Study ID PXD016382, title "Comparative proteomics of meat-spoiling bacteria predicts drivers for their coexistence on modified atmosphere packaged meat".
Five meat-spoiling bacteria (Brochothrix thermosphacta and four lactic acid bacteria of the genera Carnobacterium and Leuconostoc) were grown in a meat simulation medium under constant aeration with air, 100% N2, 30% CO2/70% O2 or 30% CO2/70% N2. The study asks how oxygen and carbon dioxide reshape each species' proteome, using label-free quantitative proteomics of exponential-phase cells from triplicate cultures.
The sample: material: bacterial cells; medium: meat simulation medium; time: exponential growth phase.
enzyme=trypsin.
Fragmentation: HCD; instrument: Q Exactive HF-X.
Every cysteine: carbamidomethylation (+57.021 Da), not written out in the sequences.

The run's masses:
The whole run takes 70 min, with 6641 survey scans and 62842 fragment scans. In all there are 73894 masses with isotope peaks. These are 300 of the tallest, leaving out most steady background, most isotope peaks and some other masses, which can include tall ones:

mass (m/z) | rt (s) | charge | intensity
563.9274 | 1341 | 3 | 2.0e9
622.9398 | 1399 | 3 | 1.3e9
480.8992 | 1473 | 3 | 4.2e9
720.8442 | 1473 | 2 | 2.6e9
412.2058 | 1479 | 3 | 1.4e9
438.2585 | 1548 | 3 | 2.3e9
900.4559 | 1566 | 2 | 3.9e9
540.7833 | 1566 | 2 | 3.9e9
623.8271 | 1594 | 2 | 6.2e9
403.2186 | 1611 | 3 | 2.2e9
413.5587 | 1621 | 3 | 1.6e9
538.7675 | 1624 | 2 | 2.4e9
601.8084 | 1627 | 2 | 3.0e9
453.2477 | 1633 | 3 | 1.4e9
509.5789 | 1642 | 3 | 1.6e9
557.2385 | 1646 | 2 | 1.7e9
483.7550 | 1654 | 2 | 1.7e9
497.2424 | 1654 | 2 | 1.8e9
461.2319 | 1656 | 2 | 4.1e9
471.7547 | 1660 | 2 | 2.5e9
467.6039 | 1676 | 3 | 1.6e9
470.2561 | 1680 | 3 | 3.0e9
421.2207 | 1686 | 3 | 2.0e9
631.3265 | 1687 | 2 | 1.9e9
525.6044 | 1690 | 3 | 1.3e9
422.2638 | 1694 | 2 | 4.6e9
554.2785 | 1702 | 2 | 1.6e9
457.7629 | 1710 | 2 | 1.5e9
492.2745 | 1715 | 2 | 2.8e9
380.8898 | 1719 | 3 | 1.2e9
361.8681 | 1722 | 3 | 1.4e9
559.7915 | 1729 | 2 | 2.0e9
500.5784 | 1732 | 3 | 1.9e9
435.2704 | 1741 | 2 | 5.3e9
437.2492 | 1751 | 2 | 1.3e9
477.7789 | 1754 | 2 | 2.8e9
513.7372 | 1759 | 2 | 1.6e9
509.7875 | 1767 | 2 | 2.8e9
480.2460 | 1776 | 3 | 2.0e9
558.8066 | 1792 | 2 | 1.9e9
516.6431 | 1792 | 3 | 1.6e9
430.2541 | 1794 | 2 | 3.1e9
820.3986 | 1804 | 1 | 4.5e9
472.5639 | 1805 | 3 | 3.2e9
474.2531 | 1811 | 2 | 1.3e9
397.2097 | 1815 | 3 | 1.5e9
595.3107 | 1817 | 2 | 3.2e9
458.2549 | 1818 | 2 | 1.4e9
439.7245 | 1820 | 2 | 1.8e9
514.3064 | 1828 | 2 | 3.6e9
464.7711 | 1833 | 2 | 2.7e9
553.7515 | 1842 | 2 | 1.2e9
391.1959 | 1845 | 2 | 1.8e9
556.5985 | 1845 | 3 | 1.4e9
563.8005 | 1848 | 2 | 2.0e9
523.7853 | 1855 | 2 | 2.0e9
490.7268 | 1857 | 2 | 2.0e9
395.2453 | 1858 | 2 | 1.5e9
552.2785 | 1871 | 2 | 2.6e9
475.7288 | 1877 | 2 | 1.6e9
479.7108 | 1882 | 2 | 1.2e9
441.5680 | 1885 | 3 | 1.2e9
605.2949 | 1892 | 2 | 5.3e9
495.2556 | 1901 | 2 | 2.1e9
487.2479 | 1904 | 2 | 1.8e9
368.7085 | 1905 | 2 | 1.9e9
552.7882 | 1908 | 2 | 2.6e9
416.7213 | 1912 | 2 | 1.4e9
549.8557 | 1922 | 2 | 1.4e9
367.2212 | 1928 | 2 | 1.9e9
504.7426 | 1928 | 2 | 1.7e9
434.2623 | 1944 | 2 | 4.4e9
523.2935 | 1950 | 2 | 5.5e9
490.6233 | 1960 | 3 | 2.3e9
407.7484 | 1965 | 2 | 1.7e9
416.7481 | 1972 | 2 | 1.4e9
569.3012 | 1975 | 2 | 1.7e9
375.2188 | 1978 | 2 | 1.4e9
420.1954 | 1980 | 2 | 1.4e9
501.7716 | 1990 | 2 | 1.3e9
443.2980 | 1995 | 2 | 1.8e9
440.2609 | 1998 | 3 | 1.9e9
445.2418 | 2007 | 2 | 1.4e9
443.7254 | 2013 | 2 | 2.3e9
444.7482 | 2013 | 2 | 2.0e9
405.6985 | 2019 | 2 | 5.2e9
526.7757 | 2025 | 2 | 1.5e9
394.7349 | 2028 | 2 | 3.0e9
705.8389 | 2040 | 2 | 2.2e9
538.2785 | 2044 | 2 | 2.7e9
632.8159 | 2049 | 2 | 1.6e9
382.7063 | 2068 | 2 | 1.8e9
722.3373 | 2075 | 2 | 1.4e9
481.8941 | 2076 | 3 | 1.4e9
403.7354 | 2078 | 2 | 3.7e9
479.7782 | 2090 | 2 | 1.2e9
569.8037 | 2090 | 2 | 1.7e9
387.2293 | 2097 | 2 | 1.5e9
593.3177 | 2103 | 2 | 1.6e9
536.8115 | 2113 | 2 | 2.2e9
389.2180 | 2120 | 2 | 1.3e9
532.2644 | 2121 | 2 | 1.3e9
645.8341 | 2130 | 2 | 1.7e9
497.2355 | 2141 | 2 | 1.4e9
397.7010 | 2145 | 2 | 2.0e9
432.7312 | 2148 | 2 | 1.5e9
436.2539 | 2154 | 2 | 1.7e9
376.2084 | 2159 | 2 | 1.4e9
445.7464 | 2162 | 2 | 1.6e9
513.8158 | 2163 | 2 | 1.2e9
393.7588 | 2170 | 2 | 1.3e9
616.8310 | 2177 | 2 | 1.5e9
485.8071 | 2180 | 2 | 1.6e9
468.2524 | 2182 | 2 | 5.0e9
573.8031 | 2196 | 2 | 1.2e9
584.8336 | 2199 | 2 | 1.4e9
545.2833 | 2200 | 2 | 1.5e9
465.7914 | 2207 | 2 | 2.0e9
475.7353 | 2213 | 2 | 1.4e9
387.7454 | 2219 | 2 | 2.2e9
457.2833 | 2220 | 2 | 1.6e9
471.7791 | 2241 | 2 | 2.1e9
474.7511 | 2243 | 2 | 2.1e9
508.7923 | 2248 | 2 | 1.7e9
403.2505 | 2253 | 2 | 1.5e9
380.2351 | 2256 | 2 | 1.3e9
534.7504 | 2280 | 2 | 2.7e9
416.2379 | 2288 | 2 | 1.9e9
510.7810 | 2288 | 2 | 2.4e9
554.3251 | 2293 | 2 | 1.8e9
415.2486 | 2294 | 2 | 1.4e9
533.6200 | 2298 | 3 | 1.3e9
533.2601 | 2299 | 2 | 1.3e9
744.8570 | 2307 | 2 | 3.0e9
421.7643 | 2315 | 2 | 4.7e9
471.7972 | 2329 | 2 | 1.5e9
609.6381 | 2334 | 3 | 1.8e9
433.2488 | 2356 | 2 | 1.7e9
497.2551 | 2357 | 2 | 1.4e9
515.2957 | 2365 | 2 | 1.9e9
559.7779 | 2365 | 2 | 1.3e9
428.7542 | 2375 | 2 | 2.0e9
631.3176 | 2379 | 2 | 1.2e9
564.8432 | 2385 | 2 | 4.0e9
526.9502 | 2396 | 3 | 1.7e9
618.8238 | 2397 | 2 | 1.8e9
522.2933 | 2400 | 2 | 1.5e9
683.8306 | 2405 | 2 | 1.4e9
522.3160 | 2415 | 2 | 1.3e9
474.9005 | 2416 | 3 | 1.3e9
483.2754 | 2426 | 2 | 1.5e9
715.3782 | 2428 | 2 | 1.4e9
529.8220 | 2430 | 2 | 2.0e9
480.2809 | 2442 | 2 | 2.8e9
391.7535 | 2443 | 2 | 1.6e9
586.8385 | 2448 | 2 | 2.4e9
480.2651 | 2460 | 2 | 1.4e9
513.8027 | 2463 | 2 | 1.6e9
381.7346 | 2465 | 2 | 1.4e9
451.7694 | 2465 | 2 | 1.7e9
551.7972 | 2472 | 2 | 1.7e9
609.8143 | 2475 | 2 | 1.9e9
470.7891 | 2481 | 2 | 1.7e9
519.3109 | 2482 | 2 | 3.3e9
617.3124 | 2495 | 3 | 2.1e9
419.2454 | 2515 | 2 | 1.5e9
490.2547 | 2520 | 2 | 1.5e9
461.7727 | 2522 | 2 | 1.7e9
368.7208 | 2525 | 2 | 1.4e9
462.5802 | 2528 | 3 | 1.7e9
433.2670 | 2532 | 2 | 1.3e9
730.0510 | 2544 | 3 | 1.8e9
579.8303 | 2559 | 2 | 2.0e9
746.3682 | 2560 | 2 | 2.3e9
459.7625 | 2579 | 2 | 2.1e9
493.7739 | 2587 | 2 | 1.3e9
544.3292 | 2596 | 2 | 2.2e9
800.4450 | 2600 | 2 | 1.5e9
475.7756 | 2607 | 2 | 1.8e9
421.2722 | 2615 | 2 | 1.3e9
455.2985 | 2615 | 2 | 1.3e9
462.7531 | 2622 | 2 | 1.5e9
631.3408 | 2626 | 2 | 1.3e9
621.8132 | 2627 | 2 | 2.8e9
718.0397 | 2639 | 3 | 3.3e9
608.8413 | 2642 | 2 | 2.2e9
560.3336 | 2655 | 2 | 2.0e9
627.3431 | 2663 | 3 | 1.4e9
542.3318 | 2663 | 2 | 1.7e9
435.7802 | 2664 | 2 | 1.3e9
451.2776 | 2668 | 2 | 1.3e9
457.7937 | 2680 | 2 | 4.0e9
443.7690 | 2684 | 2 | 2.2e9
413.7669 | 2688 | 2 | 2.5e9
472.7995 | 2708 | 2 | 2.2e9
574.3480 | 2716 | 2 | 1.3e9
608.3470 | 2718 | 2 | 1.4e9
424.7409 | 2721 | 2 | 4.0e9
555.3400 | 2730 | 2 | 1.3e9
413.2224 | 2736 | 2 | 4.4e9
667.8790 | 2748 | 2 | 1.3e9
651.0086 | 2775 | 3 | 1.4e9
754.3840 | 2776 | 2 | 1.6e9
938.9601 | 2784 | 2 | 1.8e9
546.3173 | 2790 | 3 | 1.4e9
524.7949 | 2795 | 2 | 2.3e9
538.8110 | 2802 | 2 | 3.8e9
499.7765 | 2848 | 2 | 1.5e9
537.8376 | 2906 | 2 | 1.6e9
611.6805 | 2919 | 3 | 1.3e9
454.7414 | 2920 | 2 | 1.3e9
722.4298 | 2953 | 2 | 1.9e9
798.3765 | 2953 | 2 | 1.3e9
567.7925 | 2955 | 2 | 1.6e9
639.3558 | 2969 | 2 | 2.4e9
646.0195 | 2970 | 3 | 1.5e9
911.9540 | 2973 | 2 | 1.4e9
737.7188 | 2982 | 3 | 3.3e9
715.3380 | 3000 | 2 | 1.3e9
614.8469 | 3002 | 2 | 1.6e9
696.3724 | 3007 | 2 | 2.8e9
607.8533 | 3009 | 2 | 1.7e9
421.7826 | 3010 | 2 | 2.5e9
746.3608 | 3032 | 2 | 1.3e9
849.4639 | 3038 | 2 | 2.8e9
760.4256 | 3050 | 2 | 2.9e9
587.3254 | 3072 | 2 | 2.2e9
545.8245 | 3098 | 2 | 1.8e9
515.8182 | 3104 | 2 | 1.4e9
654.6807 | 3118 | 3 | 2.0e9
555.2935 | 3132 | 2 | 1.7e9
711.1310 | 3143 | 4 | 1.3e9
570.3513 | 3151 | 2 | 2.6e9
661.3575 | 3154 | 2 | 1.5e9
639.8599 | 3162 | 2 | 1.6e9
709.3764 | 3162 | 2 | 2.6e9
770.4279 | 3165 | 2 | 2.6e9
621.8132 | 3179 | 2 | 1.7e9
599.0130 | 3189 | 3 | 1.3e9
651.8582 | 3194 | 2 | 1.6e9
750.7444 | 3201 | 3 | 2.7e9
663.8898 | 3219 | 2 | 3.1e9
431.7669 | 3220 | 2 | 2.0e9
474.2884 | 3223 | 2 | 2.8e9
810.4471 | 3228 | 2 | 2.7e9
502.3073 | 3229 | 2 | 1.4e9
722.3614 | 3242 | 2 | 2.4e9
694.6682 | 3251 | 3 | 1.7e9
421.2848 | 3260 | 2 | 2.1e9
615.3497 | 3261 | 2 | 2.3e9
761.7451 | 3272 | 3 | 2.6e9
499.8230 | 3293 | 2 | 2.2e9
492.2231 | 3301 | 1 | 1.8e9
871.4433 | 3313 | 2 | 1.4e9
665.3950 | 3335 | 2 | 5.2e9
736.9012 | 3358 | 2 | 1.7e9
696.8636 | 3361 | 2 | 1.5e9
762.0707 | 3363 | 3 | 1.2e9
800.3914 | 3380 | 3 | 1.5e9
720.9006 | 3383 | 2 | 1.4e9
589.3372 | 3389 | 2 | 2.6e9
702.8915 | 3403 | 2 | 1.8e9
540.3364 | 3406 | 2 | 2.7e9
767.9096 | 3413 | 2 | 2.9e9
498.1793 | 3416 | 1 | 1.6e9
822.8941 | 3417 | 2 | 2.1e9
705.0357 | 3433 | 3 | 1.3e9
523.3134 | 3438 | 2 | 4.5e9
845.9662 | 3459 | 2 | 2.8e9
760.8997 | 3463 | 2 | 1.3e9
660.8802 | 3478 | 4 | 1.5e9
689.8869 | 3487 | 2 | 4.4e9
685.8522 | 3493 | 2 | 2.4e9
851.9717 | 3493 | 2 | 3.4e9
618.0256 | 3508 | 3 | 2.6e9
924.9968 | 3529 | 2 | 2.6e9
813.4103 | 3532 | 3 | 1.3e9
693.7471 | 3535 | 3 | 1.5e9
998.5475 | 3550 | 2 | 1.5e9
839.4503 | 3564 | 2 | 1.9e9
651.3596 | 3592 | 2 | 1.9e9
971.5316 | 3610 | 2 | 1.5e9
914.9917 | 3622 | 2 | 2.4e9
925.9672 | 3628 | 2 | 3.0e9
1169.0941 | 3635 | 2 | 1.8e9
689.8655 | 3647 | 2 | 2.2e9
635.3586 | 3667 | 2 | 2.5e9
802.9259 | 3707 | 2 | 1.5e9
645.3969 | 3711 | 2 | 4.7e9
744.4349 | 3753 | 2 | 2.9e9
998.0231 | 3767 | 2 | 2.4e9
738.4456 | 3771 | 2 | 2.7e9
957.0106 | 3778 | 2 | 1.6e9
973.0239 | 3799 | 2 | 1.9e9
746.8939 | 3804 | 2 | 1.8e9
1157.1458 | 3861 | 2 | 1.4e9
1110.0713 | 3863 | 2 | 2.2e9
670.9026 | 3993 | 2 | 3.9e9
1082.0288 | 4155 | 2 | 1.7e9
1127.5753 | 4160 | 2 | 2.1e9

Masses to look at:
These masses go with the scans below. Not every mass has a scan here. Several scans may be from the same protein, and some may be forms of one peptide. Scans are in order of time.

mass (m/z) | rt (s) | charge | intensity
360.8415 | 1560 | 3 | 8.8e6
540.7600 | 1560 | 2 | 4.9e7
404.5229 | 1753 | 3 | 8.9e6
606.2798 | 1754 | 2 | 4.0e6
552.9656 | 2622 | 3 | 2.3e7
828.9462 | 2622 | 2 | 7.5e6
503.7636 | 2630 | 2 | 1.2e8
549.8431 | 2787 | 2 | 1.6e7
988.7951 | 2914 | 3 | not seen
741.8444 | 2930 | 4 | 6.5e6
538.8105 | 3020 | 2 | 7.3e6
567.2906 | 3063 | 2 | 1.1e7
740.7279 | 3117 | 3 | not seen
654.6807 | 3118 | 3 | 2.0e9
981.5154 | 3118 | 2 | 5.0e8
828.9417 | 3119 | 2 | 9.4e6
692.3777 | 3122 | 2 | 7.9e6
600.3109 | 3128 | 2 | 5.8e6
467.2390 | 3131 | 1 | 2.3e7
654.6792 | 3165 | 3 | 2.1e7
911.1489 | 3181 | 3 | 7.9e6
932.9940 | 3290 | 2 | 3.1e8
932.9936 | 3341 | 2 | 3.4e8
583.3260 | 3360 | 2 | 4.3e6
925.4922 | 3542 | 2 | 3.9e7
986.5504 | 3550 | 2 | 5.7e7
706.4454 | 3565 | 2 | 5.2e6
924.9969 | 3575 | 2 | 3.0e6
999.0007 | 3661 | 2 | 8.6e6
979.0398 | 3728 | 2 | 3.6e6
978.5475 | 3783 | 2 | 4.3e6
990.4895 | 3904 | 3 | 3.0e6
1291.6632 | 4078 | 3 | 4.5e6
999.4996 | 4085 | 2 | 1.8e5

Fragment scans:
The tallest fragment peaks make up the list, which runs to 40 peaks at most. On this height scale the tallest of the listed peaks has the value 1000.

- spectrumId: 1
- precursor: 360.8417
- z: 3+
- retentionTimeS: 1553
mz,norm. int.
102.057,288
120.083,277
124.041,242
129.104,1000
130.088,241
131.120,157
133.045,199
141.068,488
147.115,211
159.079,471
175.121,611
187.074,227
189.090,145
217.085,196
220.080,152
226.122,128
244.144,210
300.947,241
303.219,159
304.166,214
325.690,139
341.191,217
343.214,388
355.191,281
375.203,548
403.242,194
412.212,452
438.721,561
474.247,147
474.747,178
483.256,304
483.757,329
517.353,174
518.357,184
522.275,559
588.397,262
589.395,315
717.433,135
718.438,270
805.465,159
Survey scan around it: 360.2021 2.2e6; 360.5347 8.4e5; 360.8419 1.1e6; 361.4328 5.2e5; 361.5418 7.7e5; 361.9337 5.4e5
Assignments:
y1+ +R	175.121
y2+ +E	304.166
y3+ +A	375.203
y4+ +F	522.275
y5++ +K	325.690
b2+ +GE	187.074
y7-H2O++	438.721
a2+	159.079
imm E	102.057
imm F	120.083
Matches:
1. GEEDKFAER - firm

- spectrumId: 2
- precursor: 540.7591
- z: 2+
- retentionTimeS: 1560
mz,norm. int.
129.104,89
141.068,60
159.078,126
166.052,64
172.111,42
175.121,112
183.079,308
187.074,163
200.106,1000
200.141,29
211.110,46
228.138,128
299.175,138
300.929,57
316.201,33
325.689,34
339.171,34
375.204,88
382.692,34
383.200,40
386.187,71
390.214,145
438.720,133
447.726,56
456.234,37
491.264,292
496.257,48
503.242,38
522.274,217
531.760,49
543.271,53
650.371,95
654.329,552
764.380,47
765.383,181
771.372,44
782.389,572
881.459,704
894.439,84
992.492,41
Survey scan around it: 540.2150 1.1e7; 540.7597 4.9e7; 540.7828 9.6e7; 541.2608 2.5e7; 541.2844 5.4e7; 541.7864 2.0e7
Same neutral mass as scan 1, at another charge and at about the same time. The peaks in common include scan 1's b2+, y1+, y3+, y4+ and y5++.
Assignments:
y1+ +R	175.121
y3+ +AE	375.204
y4+ +F	522.274
y5+ +K	650.371
y5++	325.689
y6++ +D	383.200
y7+ +E	894.439
y7++	447.726
b2+ +GE	187.074
y7-H2O++	438.720
y8-H2O++	503.242
a2+	159.078
Matches:
1. GEEDKFAER - firm

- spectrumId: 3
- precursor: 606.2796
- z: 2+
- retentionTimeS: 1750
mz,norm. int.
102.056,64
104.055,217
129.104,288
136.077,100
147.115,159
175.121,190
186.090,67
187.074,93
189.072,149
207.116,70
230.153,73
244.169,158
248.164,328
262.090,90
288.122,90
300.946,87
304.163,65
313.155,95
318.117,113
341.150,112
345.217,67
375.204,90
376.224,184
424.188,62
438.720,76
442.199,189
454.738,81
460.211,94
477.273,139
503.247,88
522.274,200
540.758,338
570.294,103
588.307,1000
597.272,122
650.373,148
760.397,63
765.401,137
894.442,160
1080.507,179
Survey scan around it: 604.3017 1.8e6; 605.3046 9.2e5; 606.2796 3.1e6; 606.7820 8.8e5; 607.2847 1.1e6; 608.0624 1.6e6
Relative to scan 2, this peptide measures about 131.04 Da heavier. Recurring here: scan 2's y1+, y3+, y4+, y5+ and y7+. Shifted by that mass: that scan's b2+ to 318.117 (b3+ here).
Assignments:
y1+ +R	175.121
y2+ +E	304.163
y3+ +A	375.204
y4+ +F	522.274
y5+ +K	650.373
y6+ +D	765.401
y7+ +E	894.442
y9+ +GE	1080.507
y9++	540.758
b2+ +MG	189.072
b3+ +E	318.117
y7-H2O++	438.720
y8-H2O++	503.247
p-H2O++	597.272
imm E	102.056
imm M	104.055
Matches:
1. MGEEDKFAER - firm

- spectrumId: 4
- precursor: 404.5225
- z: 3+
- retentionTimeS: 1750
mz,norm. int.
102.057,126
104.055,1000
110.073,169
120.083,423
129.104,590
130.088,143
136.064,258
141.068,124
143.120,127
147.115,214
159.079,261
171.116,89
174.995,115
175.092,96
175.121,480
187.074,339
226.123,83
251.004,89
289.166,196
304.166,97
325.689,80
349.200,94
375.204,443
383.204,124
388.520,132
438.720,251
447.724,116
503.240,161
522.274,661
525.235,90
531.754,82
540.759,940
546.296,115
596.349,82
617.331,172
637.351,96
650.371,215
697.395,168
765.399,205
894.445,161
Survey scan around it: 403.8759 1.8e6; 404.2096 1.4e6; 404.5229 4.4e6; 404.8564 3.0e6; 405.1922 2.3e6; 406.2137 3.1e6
Same neutral mass as scan 3, at another charge and at about the same time. Recurring here: scan 3's y1+, y2+, y3+, y4+, y5+, y6+, y7+ and y9++.
Assignments:
y1+ +R	175.121
y2+ +E	304.166
y3+ +A	375.204
y4+ +F	522.274
y5+ +K	650.371
y5++	325.689
y6+ +D	765.399
y6++	383.204
y7+ +E	894.445
y7++	447.724
y9++ +GE	540.759
y7-H2O++	438.720
y8-H2O++	503.240
y9-H2O++	531.754
int. GE-CO	159.079
int. GE	187.074
imm E	102.057
imm M	104.055
imm F	120.083
Matches:
1. MGEEDKFAER - firm

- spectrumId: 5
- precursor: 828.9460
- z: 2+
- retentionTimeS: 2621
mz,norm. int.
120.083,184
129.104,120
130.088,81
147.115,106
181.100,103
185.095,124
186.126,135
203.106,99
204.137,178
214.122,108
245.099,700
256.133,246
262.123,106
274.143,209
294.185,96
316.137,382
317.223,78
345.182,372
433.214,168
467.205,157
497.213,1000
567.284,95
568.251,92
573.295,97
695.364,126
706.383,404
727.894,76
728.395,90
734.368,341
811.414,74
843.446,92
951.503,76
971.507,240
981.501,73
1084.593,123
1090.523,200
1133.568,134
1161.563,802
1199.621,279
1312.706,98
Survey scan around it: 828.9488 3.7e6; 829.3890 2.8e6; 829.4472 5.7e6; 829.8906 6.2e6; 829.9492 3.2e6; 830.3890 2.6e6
Assignments:
y1+ +K	147.115
y2+ +G	204.137
y3+ +L	317.223
y6+ +PEY	706.383
y7+ +H	843.446
y9+ +GA	971.507
y10+ +L	1084.593
y11+ +D	1199.621
y12+ +I	1312.706
y14++ +AA	727.894
b2+ +TT	203.106
b3+ +A	274.143
b4+ +A	345.182
b6+ +ID	573.295
b10+	951.503
y1-H2O+	129.104
y1-NH3+	130.088
y2-H2O+	186.126
b2-H2O+	185.095
b3-H2O+	256.133
y14++ iso1	728.395
Matches:
1. TTAAIDLGAHPEYLGK - firm

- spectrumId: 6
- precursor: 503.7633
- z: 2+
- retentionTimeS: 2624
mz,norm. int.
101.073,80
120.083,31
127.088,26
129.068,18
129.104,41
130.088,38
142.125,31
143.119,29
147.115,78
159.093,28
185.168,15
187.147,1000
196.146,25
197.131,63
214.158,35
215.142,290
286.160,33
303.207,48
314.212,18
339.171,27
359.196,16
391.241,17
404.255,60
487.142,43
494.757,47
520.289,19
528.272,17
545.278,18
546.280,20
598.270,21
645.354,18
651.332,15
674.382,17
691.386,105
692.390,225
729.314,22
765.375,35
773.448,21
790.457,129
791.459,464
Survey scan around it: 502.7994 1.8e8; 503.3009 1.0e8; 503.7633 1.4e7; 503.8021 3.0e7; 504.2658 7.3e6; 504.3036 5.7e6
Assignments:
y1+ +K	147.115
y3+ +MI	391.241
y4+ +E	520.289
y5+ +M	651.332
y6+ +N	765.375
y1-H2O+	129.104
y1-NH3+	130.088
b3-NH3+	339.171
b5-H2O+	598.270
b6-H2O+	729.314
a1+	101.073
a2+	214.158
p-H2O++	494.757
Matches:
1. QINMEMIK - good

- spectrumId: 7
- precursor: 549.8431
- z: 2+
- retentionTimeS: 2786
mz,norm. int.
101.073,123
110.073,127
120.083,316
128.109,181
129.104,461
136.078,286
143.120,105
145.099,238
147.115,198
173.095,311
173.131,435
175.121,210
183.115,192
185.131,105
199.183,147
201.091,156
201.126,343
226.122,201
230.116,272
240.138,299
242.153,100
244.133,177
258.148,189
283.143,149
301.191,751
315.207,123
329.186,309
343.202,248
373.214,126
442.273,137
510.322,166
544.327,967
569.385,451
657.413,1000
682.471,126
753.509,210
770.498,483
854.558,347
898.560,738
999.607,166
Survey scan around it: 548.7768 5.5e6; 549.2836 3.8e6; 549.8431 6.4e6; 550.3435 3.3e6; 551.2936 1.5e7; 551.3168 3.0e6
Assignments:
y1+ +R	175.121
y5+	544.327
y6+ +L	657.413
y7+ +I	770.498
y9+ +GA	898.560
y10+ +T	999.607
b2+ +VT	201.126
b3+ +G	258.148
b4+ +A	329.186
b5+ +I	442.273
b2-H2O+	183.115
b3-H2O+	240.138
a2+	173.131
a4+	301.191
int. AI	185.131
int. TGA	230.116
int. GAI	242.153
int. TGAI	343.202
Matches:
1. VTGAILGVNVR - firm

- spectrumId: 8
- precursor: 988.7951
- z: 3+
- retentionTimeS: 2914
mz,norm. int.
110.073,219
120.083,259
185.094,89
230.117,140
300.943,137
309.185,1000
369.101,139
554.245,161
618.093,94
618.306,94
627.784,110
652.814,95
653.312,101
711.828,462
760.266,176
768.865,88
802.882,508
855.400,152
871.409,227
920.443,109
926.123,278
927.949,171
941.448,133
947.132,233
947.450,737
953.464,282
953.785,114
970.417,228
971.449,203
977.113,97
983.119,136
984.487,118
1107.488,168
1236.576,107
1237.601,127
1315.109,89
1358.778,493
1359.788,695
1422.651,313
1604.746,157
Assignments:
y7+	855.400
y8+ +D	970.417
y9+ +H	1107.488
y9++	554.245
y10++ +F	627.784
y12+ +PA	1422.651
y12++	711.828
b2+ +QT	230.117
b16-NH3++	920.443
imm H	110.073
imm F	120.083
Matches:
1. QTGNEN(+0.98)M(+15.99)IILHCLPAFHDTETEYGR at M+1 - tentative
2. QTGN(+0.98)ENM(+15.99)IILHCLPAFHDTETEYGR at M+1 - tentative
3. QTGNENM(+15.99)IILHCLPAFHDTETEYGR at M+2 - speculative

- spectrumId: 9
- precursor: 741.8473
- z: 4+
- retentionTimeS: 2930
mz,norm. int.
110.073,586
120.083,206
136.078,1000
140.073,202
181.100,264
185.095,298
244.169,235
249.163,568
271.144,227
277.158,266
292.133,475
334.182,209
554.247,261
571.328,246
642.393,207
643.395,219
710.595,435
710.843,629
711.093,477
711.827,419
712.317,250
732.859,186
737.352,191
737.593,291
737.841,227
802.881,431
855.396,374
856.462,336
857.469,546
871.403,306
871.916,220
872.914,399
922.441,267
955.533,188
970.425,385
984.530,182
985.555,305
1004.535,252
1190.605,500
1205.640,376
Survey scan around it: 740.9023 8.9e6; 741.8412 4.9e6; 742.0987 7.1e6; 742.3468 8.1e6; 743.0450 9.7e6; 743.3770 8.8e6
Assignments:
y7+	855.396
y8+ +D	970.425
y9++ +H	554.247
y12++ +PAF	711.827
b19+++	737.352
imm H	110.073
imm F	120.083
imm Y	136.078
Matches:
1. QTGNEN(+0.98)M(+15.99)IILHCLPAFHDTETEYGR at M+1 - speculative
2. QTGN(+0.98)ENM(+15.99)IILHCLPAFHDTETEYGR at M+1 - speculative
3. Q(+0.98)TGNENM(+15.99)IILHCLPAFHDTETEYGR at M+1 - speculative

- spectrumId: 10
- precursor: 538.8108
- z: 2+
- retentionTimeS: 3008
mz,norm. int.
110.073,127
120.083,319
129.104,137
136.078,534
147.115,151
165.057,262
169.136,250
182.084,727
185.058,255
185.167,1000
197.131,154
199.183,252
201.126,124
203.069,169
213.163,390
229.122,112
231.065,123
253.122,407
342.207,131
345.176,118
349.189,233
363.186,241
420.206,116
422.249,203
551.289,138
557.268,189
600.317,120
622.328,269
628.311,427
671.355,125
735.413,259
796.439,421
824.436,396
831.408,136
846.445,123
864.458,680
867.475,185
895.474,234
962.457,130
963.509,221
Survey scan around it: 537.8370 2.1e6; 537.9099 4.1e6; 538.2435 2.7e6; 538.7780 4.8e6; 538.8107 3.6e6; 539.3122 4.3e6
Assignments:
y1+ +K	147.115
y4+ +GFA	422.249
y5+ +E	551.289
y6+ +A	622.328
y7+ +L	735.413
y8+ +E	864.458
b2+ +IV	213.163
b3+ +E	342.207
y1-H2O+	129.104
y2-NH3+	201.126
y8-H2O+	846.445
a2+	185.167
imm F	120.083
Matches:
1. IVELAEGFAK - firm

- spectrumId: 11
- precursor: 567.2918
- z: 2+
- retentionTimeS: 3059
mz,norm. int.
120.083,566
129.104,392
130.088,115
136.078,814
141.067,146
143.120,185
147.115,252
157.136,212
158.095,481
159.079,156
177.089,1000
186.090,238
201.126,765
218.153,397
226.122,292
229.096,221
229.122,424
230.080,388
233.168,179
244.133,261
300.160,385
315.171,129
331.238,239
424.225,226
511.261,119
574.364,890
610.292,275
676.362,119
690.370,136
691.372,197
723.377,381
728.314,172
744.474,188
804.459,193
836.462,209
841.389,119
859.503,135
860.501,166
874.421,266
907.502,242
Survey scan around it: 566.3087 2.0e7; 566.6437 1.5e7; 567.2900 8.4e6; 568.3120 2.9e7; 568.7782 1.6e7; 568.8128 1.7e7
Assignments:
y2+ +TG	177.089
b2+ +NN	229.096
y2-H2O+	159.079
b7-NH3+	728.314
b8-NH3+	841.389
Matches:
1. NNMANSLLVTG - tentative

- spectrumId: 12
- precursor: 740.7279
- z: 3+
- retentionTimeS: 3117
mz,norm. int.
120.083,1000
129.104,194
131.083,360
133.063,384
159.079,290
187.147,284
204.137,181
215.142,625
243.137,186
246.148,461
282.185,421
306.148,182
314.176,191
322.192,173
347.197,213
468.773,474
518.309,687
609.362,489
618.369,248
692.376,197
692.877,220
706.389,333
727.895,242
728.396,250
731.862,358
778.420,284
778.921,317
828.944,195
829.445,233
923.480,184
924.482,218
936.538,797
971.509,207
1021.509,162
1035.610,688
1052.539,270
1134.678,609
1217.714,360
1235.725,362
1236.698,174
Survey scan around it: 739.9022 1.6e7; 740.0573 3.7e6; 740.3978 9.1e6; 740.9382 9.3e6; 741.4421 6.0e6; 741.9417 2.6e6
Assignments:
y2+ +GK	204.137
y6+	706.389
y9+ +GAH	971.509
y13++	692.376
y14++ +A	727.895
y15++ +T	778.420
y16++ +T	828.944
y1-H2O+	129.104
imm F	120.083
y13++ iso1	692.877
y14++ iso1	728.396
y15++ iso1	778.921
y16++ iso1	829.445
Matches:
1. TRSAFTTAAIDLGAHPEYLGK at M+1 - good

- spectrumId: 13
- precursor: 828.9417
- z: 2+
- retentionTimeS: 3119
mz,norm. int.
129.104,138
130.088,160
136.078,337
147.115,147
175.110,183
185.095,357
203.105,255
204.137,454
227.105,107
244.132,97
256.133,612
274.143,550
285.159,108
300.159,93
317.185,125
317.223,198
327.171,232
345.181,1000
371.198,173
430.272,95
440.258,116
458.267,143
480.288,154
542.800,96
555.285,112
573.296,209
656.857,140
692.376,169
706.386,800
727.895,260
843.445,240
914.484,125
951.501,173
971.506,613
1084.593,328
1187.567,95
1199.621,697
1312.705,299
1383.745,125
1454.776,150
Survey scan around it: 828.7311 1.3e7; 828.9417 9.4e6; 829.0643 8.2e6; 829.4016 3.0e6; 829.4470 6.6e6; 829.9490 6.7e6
The same precursor as scan 5, but 8 min later. Recurring here: that scan's y3+, y6+, y7+, y9+, y10+, y11+, y12+ and y14++.
Assignments:
y1+ +K	147.115
y2+ +G	204.137
y3+ +L	317.223
y4+ +Y	480.288
y6+ +PE	706.386
y7+ +H	843.445
y8+ +A	914.484
y9+ +G	971.506
y10+ +L	1084.593
y10++	542.800
y11+ +D	1199.621
y12+ +I	1312.705
y12++	656.857
y13+ +A	1383.745
y13++	692.376
y14+ +A	1454.776
y14++	727.895
b2+ +TT	203.105
b3+ +A	274.143
b4+ +A	345.181
b5+ +I	458.267
b6+ +D	573.296
b10+	951.501
y1-H2O+	129.104
y1-NH3+	130.088
b2-H2O+	185.095
b3-H2O+	256.133
b4-H2O+	327.171
b5-H2O+	440.258
b6-H2O+	555.285
a2+	175.110
a4+	317.185
a5+	430.272
int. PE	227.105
int. TAA	244.132
int. AID	300.159
int. AAID	371.198
imm Y	136.078
Matches:
1. TTAAIDLGAHPEYLGK - firm

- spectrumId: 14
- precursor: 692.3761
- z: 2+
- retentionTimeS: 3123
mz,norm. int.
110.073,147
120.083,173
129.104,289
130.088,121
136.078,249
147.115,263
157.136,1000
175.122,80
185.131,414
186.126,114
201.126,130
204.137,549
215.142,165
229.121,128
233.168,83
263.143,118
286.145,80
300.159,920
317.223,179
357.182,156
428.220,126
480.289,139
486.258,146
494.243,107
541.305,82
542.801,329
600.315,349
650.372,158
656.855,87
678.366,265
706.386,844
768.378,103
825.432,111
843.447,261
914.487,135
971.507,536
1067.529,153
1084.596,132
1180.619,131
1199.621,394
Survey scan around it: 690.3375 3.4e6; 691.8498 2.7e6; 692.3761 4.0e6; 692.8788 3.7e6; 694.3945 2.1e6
Compared with scan 13, this peptide measures about 273.13 Da lighter. Recurring here: that scan's y6+, y7+, y8+, y9+, y10+, y10++, y11+ and y12++. Shifted by that mass: that scan's b5+ to 185.131 (b2+ here), b6+ to 300.159 (b3+ here), b10+ to 678.366 (b7+ here).
Assignments:
y1+ +K	147.115
y2+ +G	204.137
y3+ +L	317.223
y4+ +Y	480.289
y6+ +PE	706.386
y7+ +H	843.447
y8+ +A	914.487
y9+ +G	971.507
y9++	486.258
y10+ +L	1084.596
y10++	542.801
y11+ +D	1199.621
y11++	600.315
y12++ +I	656.855
b2+ +AI	185.131
b3+ +D	300.159
b6+ +LGA	541.305
b7+ +H	678.366
b10+ +PEY	1067.529
b11+ +L	1180.619
y1-H2O+	129.104
y1-NH3+	130.088
y2-H2O+	186.126
y7-H2O+	825.432
a2+	157.136
a7+	650.372
int. ID-CO	201.126
int. ID	229.121
int. DLG	286.145
int. DLGA	357.182
imm H	110.073
imm Y	136.078
Matches:
1. AIDLGAHPEYLGK - firm

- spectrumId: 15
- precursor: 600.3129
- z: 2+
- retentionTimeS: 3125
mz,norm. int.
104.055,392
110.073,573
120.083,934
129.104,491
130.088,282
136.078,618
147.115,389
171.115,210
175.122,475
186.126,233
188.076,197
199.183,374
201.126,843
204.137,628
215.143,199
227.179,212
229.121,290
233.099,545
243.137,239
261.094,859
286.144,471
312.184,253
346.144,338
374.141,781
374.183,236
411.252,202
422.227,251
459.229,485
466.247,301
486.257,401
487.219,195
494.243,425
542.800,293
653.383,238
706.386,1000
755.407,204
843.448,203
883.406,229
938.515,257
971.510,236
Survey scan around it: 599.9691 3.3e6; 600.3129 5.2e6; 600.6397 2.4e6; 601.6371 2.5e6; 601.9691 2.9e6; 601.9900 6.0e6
Compared with scan 14, this peptide measures about 184.13 Da lighter. Shared peaks include that scan's y1+, y2+, y6+, y7+, y9+, y9++ and y10++. Shifted by that mass: that scan's b7+ to 494.243 (b5+ here), b10+ to 883.406 (b8+ here).
Assignments:
y1+ +K	147.115
y2+ +G	204.137
y6+	706.386
y7+ +H	843.448
y7++	422.227
y9+ +GA	971.510
y9++	486.257
y10++ +L	542.800
b2+ +DL	229.121
b3+ +G	286.144
b5+ +AH	494.243
b8+ +PEY	883.406
y1-H2O+	129.104
y1-NH3+	130.088
y2-H2O+	186.126
a2+	201.126
a5+	466.247
int. LG	171.115
imm H	110.073
imm Y	136.078
Matches:
1. DLGAHPEYLGK - firm

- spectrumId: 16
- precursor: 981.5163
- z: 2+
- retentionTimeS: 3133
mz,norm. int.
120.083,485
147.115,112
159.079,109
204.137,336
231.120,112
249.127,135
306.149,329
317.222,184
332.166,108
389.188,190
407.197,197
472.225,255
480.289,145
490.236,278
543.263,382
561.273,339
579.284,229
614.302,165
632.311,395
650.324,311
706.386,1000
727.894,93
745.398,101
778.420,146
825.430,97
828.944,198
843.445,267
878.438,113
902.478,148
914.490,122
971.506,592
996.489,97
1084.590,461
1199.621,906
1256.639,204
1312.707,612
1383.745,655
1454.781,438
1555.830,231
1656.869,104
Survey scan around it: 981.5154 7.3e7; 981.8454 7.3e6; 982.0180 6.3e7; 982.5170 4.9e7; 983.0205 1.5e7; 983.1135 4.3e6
Against scan 5, the neutral mass is about 305.14 Da heavier. Recurring here: that scan's y3+, y6+, y7+, y9+, y10+, y11+, y12+ and y14++. Moved by the same mass: that scan's b3+ to 579.284 (b6+ here), b4+ to 650.324 (b7+ here), b6+ to 878.438 (b9+ here), b10+ to 1256.639 (b13+ here).
Assignments:
y1+ +K	147.115
y2+ +G	204.137
y3+ +L	317.222
y4+ +Y	480.289
y6+ +PE	706.386
y7+ +H	843.445
y8+ +A	914.490
y9+ +G	971.506
y10+ +L	1084.590
y11+ +D	1199.621
y12+ +I	1312.707
y13+ +A	1383.745
y14+ +A	1454.781
y14++	727.894
y15+ +T	1555.830
y15++	778.420
y16+ +T	1656.869
y16++	828.944
y17++ +F	902.478
b2+ +SA	159.079
b3+ +F	306.149
b4+ +T	407.197
b6+ +TA	579.284
b7+ +A	650.324
b9+ +ID	878.438
b13+	1256.639
y7-H2O+	825.430
b4-H2O+	389.188
b5-H2O+	490.236
b6-H2O+	561.273
b7-H2O+	632.311
b8-H2O+	745.398
int. FT	249.127
imm F	120.083
Matches:
1. SAFTTAAIDLGAHPEYLGK - firm

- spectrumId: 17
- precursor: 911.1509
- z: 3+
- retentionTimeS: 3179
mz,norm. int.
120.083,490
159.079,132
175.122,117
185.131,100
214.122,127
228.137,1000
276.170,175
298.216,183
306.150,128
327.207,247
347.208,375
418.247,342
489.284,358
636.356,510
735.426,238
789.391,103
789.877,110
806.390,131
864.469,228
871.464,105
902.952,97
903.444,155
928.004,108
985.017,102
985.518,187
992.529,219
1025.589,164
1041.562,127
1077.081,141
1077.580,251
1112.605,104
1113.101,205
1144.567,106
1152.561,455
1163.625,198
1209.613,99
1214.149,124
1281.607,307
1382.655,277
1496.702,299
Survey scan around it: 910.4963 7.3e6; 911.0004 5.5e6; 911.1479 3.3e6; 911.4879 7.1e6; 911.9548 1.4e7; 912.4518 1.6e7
Assignments:
y18++	985.017
y19++ +I	1041.562
y20++ +A	1077.081
y21++ +A	1112.605
b2+ +SA	159.079
b3+ +F	306.150
imm F	120.083
y18++ iso1	985.518
y20++ iso1	1077.580
y21++ iso1	1113.101
Matches:
1. SAFTTAAIDLGAHPEYLGKN(+0.98)DIQLGK - tentative

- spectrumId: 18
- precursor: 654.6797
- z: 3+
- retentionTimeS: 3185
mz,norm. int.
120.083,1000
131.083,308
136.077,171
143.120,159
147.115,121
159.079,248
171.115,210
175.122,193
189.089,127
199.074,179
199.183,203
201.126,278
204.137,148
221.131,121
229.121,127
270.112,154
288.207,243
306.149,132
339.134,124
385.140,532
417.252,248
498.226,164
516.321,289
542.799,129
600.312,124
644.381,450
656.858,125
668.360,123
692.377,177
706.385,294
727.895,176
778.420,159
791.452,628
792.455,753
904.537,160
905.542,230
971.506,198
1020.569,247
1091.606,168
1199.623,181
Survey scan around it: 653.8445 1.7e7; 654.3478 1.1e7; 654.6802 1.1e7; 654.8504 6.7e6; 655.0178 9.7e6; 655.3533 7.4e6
Same neutral mass as scan 16, at another charge. Recurring here: scan 16's b3+, y1+, y2+, y6+, y9+, y11+, y14++ and y15++.
Assignments:
y1+ +K	147.115
y2+ +G	204.137
y6+	706.385
y9+ +GAH	971.506
y10++ +L	542.799
y11+ +D	1199.623
y11++	600.312
y12++ +I	656.858
y13++ +A	692.377
y14++ +A	727.895
y15++ +T	778.420
b2+ +SA	159.079
b3+ +F	306.149
a2+	131.083
imm F	120.083
imm Y	136.077
Matches:
1. SAFTTAAIDLGAHPEYLGK - firm
Another precursor seems to contribute: ESADLFQVEIR (2+), giving y1+ 175.122, y2+ 288.207, y3+ 417.252, y4+ 516.321, y5+ 644.381, y6+ 791.452, y7+ 904.537

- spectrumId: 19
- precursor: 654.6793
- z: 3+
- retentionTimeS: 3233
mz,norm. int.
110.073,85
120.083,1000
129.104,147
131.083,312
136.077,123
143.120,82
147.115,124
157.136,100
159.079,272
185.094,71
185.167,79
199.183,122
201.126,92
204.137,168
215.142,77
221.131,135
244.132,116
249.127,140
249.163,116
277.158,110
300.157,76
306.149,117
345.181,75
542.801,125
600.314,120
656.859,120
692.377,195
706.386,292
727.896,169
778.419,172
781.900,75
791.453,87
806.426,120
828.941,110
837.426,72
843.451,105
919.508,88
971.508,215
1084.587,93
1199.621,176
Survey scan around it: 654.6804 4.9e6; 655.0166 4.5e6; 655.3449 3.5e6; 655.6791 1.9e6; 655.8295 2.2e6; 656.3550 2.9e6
Same precursor as scan 18. Shared peaks include scan 18's y9+, y10++, y11+, y11++, y12++, y13++, y14++ and y15++.
Assignments:
y1+ +K	147.115
y2+ +G	204.137
y6+	706.386
y7+ +H	843.451
y9+ +GA	971.508
y10+ +L	1084.587
y10++	542.801
y11+ +D	1199.621
y11++	600.314
y12++ +I	656.859
y13++ +A	692.377
y14++ +A	727.896
y15++ +T	778.419
y16++ +T	828.941
b2+ +SA	159.079
b3+ +F	306.149
y1-H2O+	129.104
y6-NH3++	345.181
a2+	131.083
int. FT-CO	221.131
int. TAA	244.132
int. FT	249.127
int. YL-CO	249.163
int. YL	277.158
int. AID	300.157
imm H	110.073
imm F	120.083
imm Y	136.077
Matches:
1. SAFTTAAIDLGAHPEYLGK - firm

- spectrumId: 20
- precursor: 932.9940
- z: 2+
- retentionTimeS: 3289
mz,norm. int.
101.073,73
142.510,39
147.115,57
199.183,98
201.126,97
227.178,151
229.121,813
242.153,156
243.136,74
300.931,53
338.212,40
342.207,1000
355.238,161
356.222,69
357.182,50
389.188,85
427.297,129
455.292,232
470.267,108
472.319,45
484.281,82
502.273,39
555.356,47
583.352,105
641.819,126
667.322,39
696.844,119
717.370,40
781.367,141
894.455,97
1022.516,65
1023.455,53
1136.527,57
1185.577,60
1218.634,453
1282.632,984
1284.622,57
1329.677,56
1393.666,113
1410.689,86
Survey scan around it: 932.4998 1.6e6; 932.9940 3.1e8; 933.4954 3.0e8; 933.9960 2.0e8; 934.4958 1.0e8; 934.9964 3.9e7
Assignments:
y1+ +K	147.115
y5+	667.322
y6+ +N	781.367
y7+ +I	894.455
y8+ +Q	1022.516
y9+ +Y	1185.577
y10+ +P	1282.632
y10++	641.819
y11+ +Q	1410.689
b2+ +VE	229.121
b3+ +L	342.207
b4+ +L	455.292
b5+ +Q	583.352
y6-CH4SO+	717.370
y10-CH4SO+	1218.634
y11-NH3+	1393.666
y11-H2O++	696.844
a2+	201.126
a4+	427.297
a5+	555.356
int. LL-CO	199.183
int. LL	227.178
int. LQ	242.153
int. EL	243.136
int. ELL-H2O	338.212
int. LLQ	355.238
int. ELL	356.222
int. QPY	389.188
int. ELLQ	484.281
int. LQPY	502.273
imm Q	101.073
Matches:
1. VELLQPYQINMEM(+15.99)IK - tentative
2. VELLQPYQINM(+15.99)EMIK - tentative

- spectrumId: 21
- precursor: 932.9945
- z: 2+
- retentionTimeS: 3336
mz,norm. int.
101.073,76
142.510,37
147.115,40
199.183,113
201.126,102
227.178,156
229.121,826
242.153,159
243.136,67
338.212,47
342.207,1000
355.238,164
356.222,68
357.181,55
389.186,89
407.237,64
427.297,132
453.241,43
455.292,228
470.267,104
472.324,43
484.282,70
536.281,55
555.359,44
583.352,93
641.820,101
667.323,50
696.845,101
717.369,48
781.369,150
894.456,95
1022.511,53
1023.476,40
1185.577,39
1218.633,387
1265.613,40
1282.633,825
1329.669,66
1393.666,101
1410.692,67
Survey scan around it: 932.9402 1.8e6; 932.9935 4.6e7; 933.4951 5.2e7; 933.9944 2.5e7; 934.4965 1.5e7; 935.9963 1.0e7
Assignments:
y1+ +K	147.115
y3+ +M(+15.99)I	407.237
y4+ +E	536.281
y5+ +M	667.323
y6+ +N	781.369
y7+ +I	894.456
y8+ +Q	1022.511
y9+ +Y	1185.577
y10+ +P	1282.633
y10++	641.820
y11+ +Q	1410.692
b2+ +VE	229.121
b3+ +L	342.207
b4+ +L	455.292
b5+ +Q	583.352
y6-CH4SO+	717.369
y10-CH4SO+	1218.633
y10-NH3+	1265.613
y11-NH3+	1393.666
y11-H2O++	696.845
a2+	201.126
a4+	427.297
a5+	555.359
int. LL-CO	199.183
int. LL	227.178
int. LQ	242.153
int. EL	243.136
int. ELL-H2O	338.212
int. LLQ	355.238
int. ELL	356.222
int. QPY	389.186
int. ELLQ	484.282
imm Q	101.073
Matches:
1. VELLQPYQINMEM(+15.99)IK - firm

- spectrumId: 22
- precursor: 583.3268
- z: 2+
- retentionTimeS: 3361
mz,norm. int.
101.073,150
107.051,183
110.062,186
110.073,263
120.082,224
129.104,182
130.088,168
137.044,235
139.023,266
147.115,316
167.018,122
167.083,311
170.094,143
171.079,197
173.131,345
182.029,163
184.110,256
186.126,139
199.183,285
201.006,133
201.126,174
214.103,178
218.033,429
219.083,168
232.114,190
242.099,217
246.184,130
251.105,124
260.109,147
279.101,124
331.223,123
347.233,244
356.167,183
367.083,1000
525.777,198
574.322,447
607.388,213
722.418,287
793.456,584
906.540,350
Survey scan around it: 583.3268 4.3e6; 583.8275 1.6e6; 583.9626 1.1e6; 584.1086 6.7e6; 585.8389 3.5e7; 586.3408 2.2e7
Assignments:
y1+ +K	147.115
y2+ +V	246.184
y3+ +T	347.233
y5+ +FL	607.388
y6+ +D	722.418
y7+ +A	793.456
y8+ +I	906.540
b2+ +QM	260.109
y1-H2O+	129.104
y1-NH3+	130.088
b2-H2O+	242.099
b3-NH3+	356.167
a1+	101.073
a2+	232.114
p-H2O++	574.322
imm F	120.082
Matches:
1. QMIADFLTVK - firm

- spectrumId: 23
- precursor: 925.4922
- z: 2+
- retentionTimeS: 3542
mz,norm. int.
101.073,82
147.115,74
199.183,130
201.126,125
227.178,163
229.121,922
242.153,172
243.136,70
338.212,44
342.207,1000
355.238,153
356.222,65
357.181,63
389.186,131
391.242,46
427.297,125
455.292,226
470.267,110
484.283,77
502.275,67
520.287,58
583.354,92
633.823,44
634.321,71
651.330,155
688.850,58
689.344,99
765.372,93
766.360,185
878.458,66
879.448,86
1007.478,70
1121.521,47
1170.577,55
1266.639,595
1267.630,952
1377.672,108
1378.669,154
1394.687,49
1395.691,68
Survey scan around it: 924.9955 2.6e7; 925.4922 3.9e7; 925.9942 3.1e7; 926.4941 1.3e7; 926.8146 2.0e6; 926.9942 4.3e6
Compared with scan 21, the neutral mass is about 15.00 Da lighter. Shared peaks include that scan's b2+, b3+, b4+, b5+ and y1+. Shifted by that mass, divided by the ion's charge: that scan's y6+ to 766.360, y7+ to 879.448, y9+ to 1170.577, y10+ to 1267.630, y10++ to 634.321.
Assignments:
y1+ +K	147.115
y3+ +MI	391.242
y4+ +E	520.287
y5+ +M	651.330
y6+ +N(+0.98)	766.360
y7+ +I	879.448
y9+ +YQ	1170.577
y10+ +P	1267.630
y10++	634.321
y11+ +Q	1395.691
b2+ +VE	229.121
b3+ +L	342.207
b4+ +L	455.292
b5+ +Q	583.354
y4-H2O+	502.275
y11-H2O+	1377.672
y11-NH3+	1378.669
y11-H2O++	689.344
a2+	201.126
a4+	427.297
int. LL-CO	199.183
int. LL	227.178
int. LQ	242.153
int. EL	243.136
int. ELL-H2O	338.212
int. LLQ	355.238
int. ELL	356.222
int. QIN(+0.98)	357.181
int. QPY	389.186
int. ELLQ	484.283
imm Q	101.073
Matches:
1. VELLQPYQIN(+0.98)MEMIK - good
2. VELLQPYQ(+0.98)INMEMIK - speculative

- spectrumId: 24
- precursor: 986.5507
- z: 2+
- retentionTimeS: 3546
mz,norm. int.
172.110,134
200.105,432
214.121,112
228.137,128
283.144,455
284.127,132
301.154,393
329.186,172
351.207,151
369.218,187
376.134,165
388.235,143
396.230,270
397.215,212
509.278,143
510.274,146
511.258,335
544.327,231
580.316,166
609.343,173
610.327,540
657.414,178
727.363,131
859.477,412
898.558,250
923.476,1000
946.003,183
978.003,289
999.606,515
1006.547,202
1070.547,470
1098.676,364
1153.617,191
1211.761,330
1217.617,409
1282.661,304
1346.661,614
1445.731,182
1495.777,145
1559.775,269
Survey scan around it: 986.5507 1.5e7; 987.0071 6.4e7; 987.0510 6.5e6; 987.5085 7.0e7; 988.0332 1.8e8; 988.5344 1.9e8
Compared with scan 7, the neutral mass is about 873.42 Da heavier. Recurring here: scan 7's y5+, y6+, y9+ and y10+.
Assignments:
y3+ +NVR	388.235
y5+ +GV	544.327
y6+ +L	657.414
y9+ +GAI	898.558
y10+ +T	999.606
y11+ +V	1098.676
y12+ +L	1211.761
b3+ +NNM(+15.99)	376.134
Matches:
1. NNM(+15.99)ANSLLVTGAILGVNVR - good
Another precursor seems to contribute: QATINVEFFPVM(+15.99)AGSAFK (2+), giving b2+ 200.105, b3+ 301.154, y5+ 509.278, y6+ 580.316, y9+ 923.476, y10+ 1070.547, y11+ 1217.617, y12+ 1346.661, y13+ 1445.731, y14+ 1559.775

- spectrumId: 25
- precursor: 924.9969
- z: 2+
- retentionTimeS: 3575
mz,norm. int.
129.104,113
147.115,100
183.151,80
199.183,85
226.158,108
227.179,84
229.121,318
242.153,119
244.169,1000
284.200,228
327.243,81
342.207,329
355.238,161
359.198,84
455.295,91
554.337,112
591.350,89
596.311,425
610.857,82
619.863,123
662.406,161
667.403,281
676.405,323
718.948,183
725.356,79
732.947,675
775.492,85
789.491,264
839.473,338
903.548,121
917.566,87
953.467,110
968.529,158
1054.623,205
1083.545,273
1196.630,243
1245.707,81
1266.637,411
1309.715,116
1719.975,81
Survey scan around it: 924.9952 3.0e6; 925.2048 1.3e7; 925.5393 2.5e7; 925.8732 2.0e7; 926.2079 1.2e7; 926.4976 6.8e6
Compared with scan 23, this peptide measures about 0.99 Da lighter. Recurring here: scan 23's b2+, b3+, b4+ and y1+. Moved by the same mass: scan 23's y10+ to 1266.637.
Assignments:
y1+ +K	147.115
y10+	1266.637
b2+ +VE	229.121
b3+ +L	342.207
b4+ +L	455.295
y1-H2O+	129.104
Matches:
1. VELLQPYQINMEMIK - good
Another precursor seems to contribute: LGIAQAIIHHPSLLILDEPLNGVDPK (3+), giving y2+ 244.169, b3+ 284.200, b4+ 355.238, y3+ 359.198, b6+ 554.337, y8+ 839.473, b9+ 917.566, b10+ 1054.623, y10+ 1083.545, y11+ 1196.630, y12+ 1309.715, y16+ 1719.975

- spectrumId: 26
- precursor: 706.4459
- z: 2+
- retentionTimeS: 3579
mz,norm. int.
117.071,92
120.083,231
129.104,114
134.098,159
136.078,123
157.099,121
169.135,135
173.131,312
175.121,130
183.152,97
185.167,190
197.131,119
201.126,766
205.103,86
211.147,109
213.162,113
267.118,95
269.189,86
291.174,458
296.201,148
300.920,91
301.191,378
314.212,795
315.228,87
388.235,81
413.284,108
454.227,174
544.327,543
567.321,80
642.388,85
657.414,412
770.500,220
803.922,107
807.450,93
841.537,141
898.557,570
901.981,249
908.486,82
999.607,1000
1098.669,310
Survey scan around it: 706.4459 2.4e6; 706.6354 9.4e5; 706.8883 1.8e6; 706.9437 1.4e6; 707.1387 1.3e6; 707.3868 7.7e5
Against scan 7, this peptide measures about 313.21 Da heavier. The peaks in common include that scan's y1+, y5+, y6+, y7+, y9+ and y10+. Shifted by that mass: scan 7's b4+ to 642.388 (b7+ here).
Assignments:
y1+ +R	175.121
y3+ +NV	388.235
y5+ +GV	544.327
y6+ +L	657.414
y7+ +I	770.500
y8+ +A	841.537
y9+ +G	898.557
y10+ +T	999.607
y11+ +V	1098.669
b2+ +SL	201.126
b3+ +L	314.212
b4+ +V	413.284
b7+ +TGA	642.388
b3-H2O+	296.201
a2+	173.131
int. GV-CO	129.104
int. GV	157.099
int. LV-CO	185.167
int. LV	213.162
Matches:
1. SLLVTGAILGVNVR - firm

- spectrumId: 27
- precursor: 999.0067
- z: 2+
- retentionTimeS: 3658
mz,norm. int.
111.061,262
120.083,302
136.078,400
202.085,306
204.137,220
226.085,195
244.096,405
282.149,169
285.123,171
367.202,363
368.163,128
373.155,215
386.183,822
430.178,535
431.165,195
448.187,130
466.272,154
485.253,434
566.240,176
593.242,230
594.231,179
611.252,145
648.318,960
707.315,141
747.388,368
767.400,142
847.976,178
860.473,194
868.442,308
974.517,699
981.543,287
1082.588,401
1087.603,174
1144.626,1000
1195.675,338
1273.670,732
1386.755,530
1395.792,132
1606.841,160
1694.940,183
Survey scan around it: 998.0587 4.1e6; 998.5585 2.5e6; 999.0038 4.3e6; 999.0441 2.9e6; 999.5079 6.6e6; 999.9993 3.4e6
Assignments:
y4+	386.183
y5+ +V	485.253
y6+ +Y	648.318
y7+ +V	747.388
y8+ +L	860.473
y9+ +N	974.517
y10+ +I	1087.603
y11+ +G	1144.626
y12+ +E	1273.670
y13+ +L	1386.755
y15+ +GY	1606.841
b2+ +EN	244.096
b4+ +FG	448.187
b5+ +Y	611.252
b2-H2O+	226.085
b3-H2O+	373.155
b4-H2O+	430.178
b4-NH3+	431.165
b5-H2O+	593.242
b5-NH3+	594.231
b6-NH3+	707.315
int. FGY	368.163
imm F	120.083
imm Y	136.078
Matches:
1. ENFGYLEGINLVYVGD(-18.01)GR - good

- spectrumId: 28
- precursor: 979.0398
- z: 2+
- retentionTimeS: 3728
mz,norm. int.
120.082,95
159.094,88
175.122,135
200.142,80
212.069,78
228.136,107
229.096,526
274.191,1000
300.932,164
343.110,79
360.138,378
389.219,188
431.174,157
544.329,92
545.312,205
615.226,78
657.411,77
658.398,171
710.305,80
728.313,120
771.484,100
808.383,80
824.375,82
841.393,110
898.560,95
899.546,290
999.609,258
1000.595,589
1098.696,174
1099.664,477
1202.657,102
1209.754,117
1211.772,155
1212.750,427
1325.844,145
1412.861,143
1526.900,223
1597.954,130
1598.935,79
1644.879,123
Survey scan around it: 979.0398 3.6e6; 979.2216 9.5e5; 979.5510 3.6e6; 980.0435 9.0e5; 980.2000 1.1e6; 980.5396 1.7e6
Assignments:
y1+ +R	175.122
y2+ +V	274.191
y3+ +N(+0.98)	389.219
y5+ +GV	545.312
y6+ +L	658.398
y7+ +I	771.484
y9+ +GA	899.546
y10+ +T	1000.595
y11+ +V	1099.664
y12+ +L	1212.750
y13+ +L	1325.844
y14+ +S	1412.861
y15+ +N	1526.900
y16+ +A	1597.954
b2+ +NN	229.096
b3+ +M	360.138
b4+ +A	431.174
b2-NH3+	212.069
b3-NH3+	343.110
b6-NH3+	615.226
b7-NH3+	728.313
b8-NH3+	841.393
Matches:
1. NNMANSLLVTGAILGVN(+0.98)VR - firm

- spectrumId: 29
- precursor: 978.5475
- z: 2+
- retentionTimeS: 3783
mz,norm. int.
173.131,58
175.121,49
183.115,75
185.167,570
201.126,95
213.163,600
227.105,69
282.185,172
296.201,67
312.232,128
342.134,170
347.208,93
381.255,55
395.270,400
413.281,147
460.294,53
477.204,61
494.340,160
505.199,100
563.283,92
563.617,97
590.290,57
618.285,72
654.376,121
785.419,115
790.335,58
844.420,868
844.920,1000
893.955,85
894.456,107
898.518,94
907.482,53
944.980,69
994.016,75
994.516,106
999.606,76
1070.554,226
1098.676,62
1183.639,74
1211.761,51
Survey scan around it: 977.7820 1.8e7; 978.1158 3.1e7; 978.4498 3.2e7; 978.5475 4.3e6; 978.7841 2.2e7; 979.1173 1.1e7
Relative to scan 28, the neutral mass is about 0.98 Da lighter. Recurring here: that scan's y1+. Moved by the same mass: that scan's y10+ to 999.606, y11+ to 1098.676, y12+ to 1211.761.
Assignments:
y1+ +R	175.121
y10+	999.606
y11+ +V	1098.676
y12+ +L	1211.761
Matches:
1. NNMANSLLVTGAILGVNVR - tentative

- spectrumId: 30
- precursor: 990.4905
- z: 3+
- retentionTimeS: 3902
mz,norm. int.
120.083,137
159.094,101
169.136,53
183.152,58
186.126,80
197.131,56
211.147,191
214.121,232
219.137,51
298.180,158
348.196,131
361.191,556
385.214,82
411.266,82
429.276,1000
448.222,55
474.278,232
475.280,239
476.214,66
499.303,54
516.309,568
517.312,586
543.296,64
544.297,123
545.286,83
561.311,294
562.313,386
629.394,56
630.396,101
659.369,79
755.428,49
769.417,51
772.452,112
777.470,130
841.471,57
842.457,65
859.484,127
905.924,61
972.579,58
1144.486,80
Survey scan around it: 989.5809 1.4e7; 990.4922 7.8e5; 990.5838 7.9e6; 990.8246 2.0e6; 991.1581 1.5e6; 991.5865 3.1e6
Assignments:
y4+	476.214
y9+	1144.486
y15++	905.924
b7+	769.417
imm F	120.083
imm W	159.094
Matches:
1. VVEQLAEFSGVPVWNGLTDEWHPTQM - tentative

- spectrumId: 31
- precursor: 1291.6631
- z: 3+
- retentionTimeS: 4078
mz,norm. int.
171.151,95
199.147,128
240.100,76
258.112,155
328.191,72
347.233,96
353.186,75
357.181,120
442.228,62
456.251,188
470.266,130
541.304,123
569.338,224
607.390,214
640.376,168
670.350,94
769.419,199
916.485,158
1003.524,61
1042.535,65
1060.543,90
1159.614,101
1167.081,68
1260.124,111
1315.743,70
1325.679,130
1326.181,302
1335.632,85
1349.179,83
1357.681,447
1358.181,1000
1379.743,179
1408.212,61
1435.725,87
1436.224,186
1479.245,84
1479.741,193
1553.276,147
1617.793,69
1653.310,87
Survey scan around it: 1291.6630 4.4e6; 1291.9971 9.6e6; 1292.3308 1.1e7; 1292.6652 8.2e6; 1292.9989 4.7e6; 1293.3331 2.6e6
Assignments:
y3+ +TVK	347.233
y5+ +FL	607.390
y12+	1379.743
y23++	1357.681
y25++ +GV	1435.725
y26++ +S	1479.245
b2+ +VV	199.147
b3+ +E	328.191
b4+ +Q	456.251
b5+ +L	569.338
b6+ +A	640.376
b7+ +E	769.419
b8+ +F	916.485
b9+ +S	1003.524
b10+ +G	1060.543
b11+ +V	1159.614
y12-CH4SO+	1315.743
y23-CH4SO++	1325.679
y23-NH3++	1349.179
b10-H2O+	1042.535
a2+	171.151
int. EQ-H2O	240.100
int. EQ	258.112
int. VEQ	357.181
int. VEQL	470.266
y23-CH4SO++ iso1	1326.181
y23++ iso1	1358.181
y25++ iso1	1436.224
y26++ iso1	1479.741
Matches:
1. VVEQLAEFSGVPVWNGLTDEWHPTQM(+15.99)IADFLTVK - good

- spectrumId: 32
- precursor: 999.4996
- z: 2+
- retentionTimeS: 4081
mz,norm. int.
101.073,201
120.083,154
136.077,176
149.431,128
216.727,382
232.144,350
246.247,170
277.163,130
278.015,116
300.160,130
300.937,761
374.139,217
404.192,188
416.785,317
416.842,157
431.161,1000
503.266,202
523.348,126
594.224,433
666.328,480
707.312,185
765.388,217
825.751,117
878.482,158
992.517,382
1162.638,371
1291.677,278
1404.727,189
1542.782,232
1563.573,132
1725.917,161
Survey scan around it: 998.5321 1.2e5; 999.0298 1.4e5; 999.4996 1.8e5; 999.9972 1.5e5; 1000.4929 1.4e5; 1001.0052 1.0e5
Assignments:
y2+ +GR	232.144
y4+ +GD	404.192
y5+ +V	503.266
y6+ +Y	666.328
y7+ +V	765.388
y8+ +L	878.482
y9+ +N	992.517
y11+ +GI	1162.638
y12+ +E	1291.677
b3+ +EN(-17.03)F	374.139
b4+ +G	431.161
b5+ +Y	594.224
b6+ +L	707.312
int. LEG	300.160
imm F	120.083
imm Y	136.077
Matches:
1. EN(-17.03)FGYLEGINLVYVGDGR - fair

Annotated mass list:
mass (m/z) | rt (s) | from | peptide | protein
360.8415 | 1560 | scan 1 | GEEDKFAER | argF
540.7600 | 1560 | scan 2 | GEEDKFAER | argF
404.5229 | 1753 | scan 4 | MGEEDKFAER | argF
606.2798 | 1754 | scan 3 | MGEEDKFAER | argF
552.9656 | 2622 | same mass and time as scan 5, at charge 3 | TTAAIDLGAHPEYLGK | argF
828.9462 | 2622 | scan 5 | TTAAIDLGAHPEYLGK | argF
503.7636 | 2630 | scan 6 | QINMEMIK | argF
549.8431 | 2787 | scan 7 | VTGAILGVNVR | argF
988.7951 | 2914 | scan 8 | QTGNEN(+0.98)M(+15.99)IILHCLPAFHDTETEYGR at M+1 (uncertain) | argF
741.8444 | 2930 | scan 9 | QTGNEN(+0.98)M(+15.99)IILHCLPAFHDTETEYGR at M+1 (only a guess) | argF, if the peptide is right
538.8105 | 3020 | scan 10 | IVELAEGFAK | argF
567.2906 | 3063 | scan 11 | NNMANSLLVTG (only a guess) | argF, if the peptide is right
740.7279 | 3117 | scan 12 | TRSAFTTAAIDLGAHPEYLGK at M+1 | argF
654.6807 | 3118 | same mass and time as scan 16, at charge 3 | SAFTTAAIDLGAHPEYLGK | argF
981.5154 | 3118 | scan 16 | SAFTTAAIDLGAHPEYLGK | argF
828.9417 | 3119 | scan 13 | TTAAIDLGAHPEYLGK | argF
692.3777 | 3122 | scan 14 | AIDLGAHPEYLGK | argF
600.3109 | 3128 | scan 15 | DLGAHPEYLGK | argF
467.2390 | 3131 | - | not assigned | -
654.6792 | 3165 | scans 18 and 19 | SAFTTAAIDLGAHPEYLGK | argF
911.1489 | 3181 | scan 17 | SAFTTAAIDLGAHPEYLGKN(+0.98)DIQLGK (only a guess) | argF, if the peptide is right
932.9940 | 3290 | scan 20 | VELLQPYQINMEM(+15.99)IK (site uncertain) | argF
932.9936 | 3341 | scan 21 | VELLQPYQINMEM(+15.99)IK | argF
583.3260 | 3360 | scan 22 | QMIADFLTVK | argF
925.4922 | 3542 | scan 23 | VELLQPYQIN(+0.98)MEMIK (site uncertain) | argF
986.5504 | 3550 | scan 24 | NNM(+15.99)ANSLLVTGAILGVNVR | argF
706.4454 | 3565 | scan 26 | SLLVTGAILGVNVR | argF
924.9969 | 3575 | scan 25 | VELLQPYQINMEMIK | argF
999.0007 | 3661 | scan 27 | ENFGYLEGINLVYVGD(-18.01)GR | argF
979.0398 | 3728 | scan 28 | NNMANSLLVTGAILGVN(+0.98)VR | argF
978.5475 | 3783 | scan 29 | NNMANSLLVTGAILGVNVR (uncertain) | argF, if the peptide is right
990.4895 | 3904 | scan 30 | VVEQLAEFSGVPVWNGLTDEWHPTQM (uncertain) | argF, if the peptide is right
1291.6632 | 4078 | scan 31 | VVEQLAEFSGVPVWNGLTDEWHPTQM(+15.99)IADFLTVK | argF
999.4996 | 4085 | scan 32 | EN(-17.03)FGYLEGINLVYVGDGR (uncertain) | argF, if the peptide is right

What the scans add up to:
- Scans 1, 2, 3, 4, 5, 6, 7, 8, 10, 12, 13, 14, 15, 16, 18, 19, 20, 21, 22, 23, 24, 25, 26, 27, 28 and 31: 17 peptides of Ornithine carbamoyltransferase (argF, A0AAW9K323). These scans cover residues 61-81, 115-185, 198-207 and 237-286 of its 338 residues. Scans 9, 11, 17, 29, 30 and 32 may belong here too.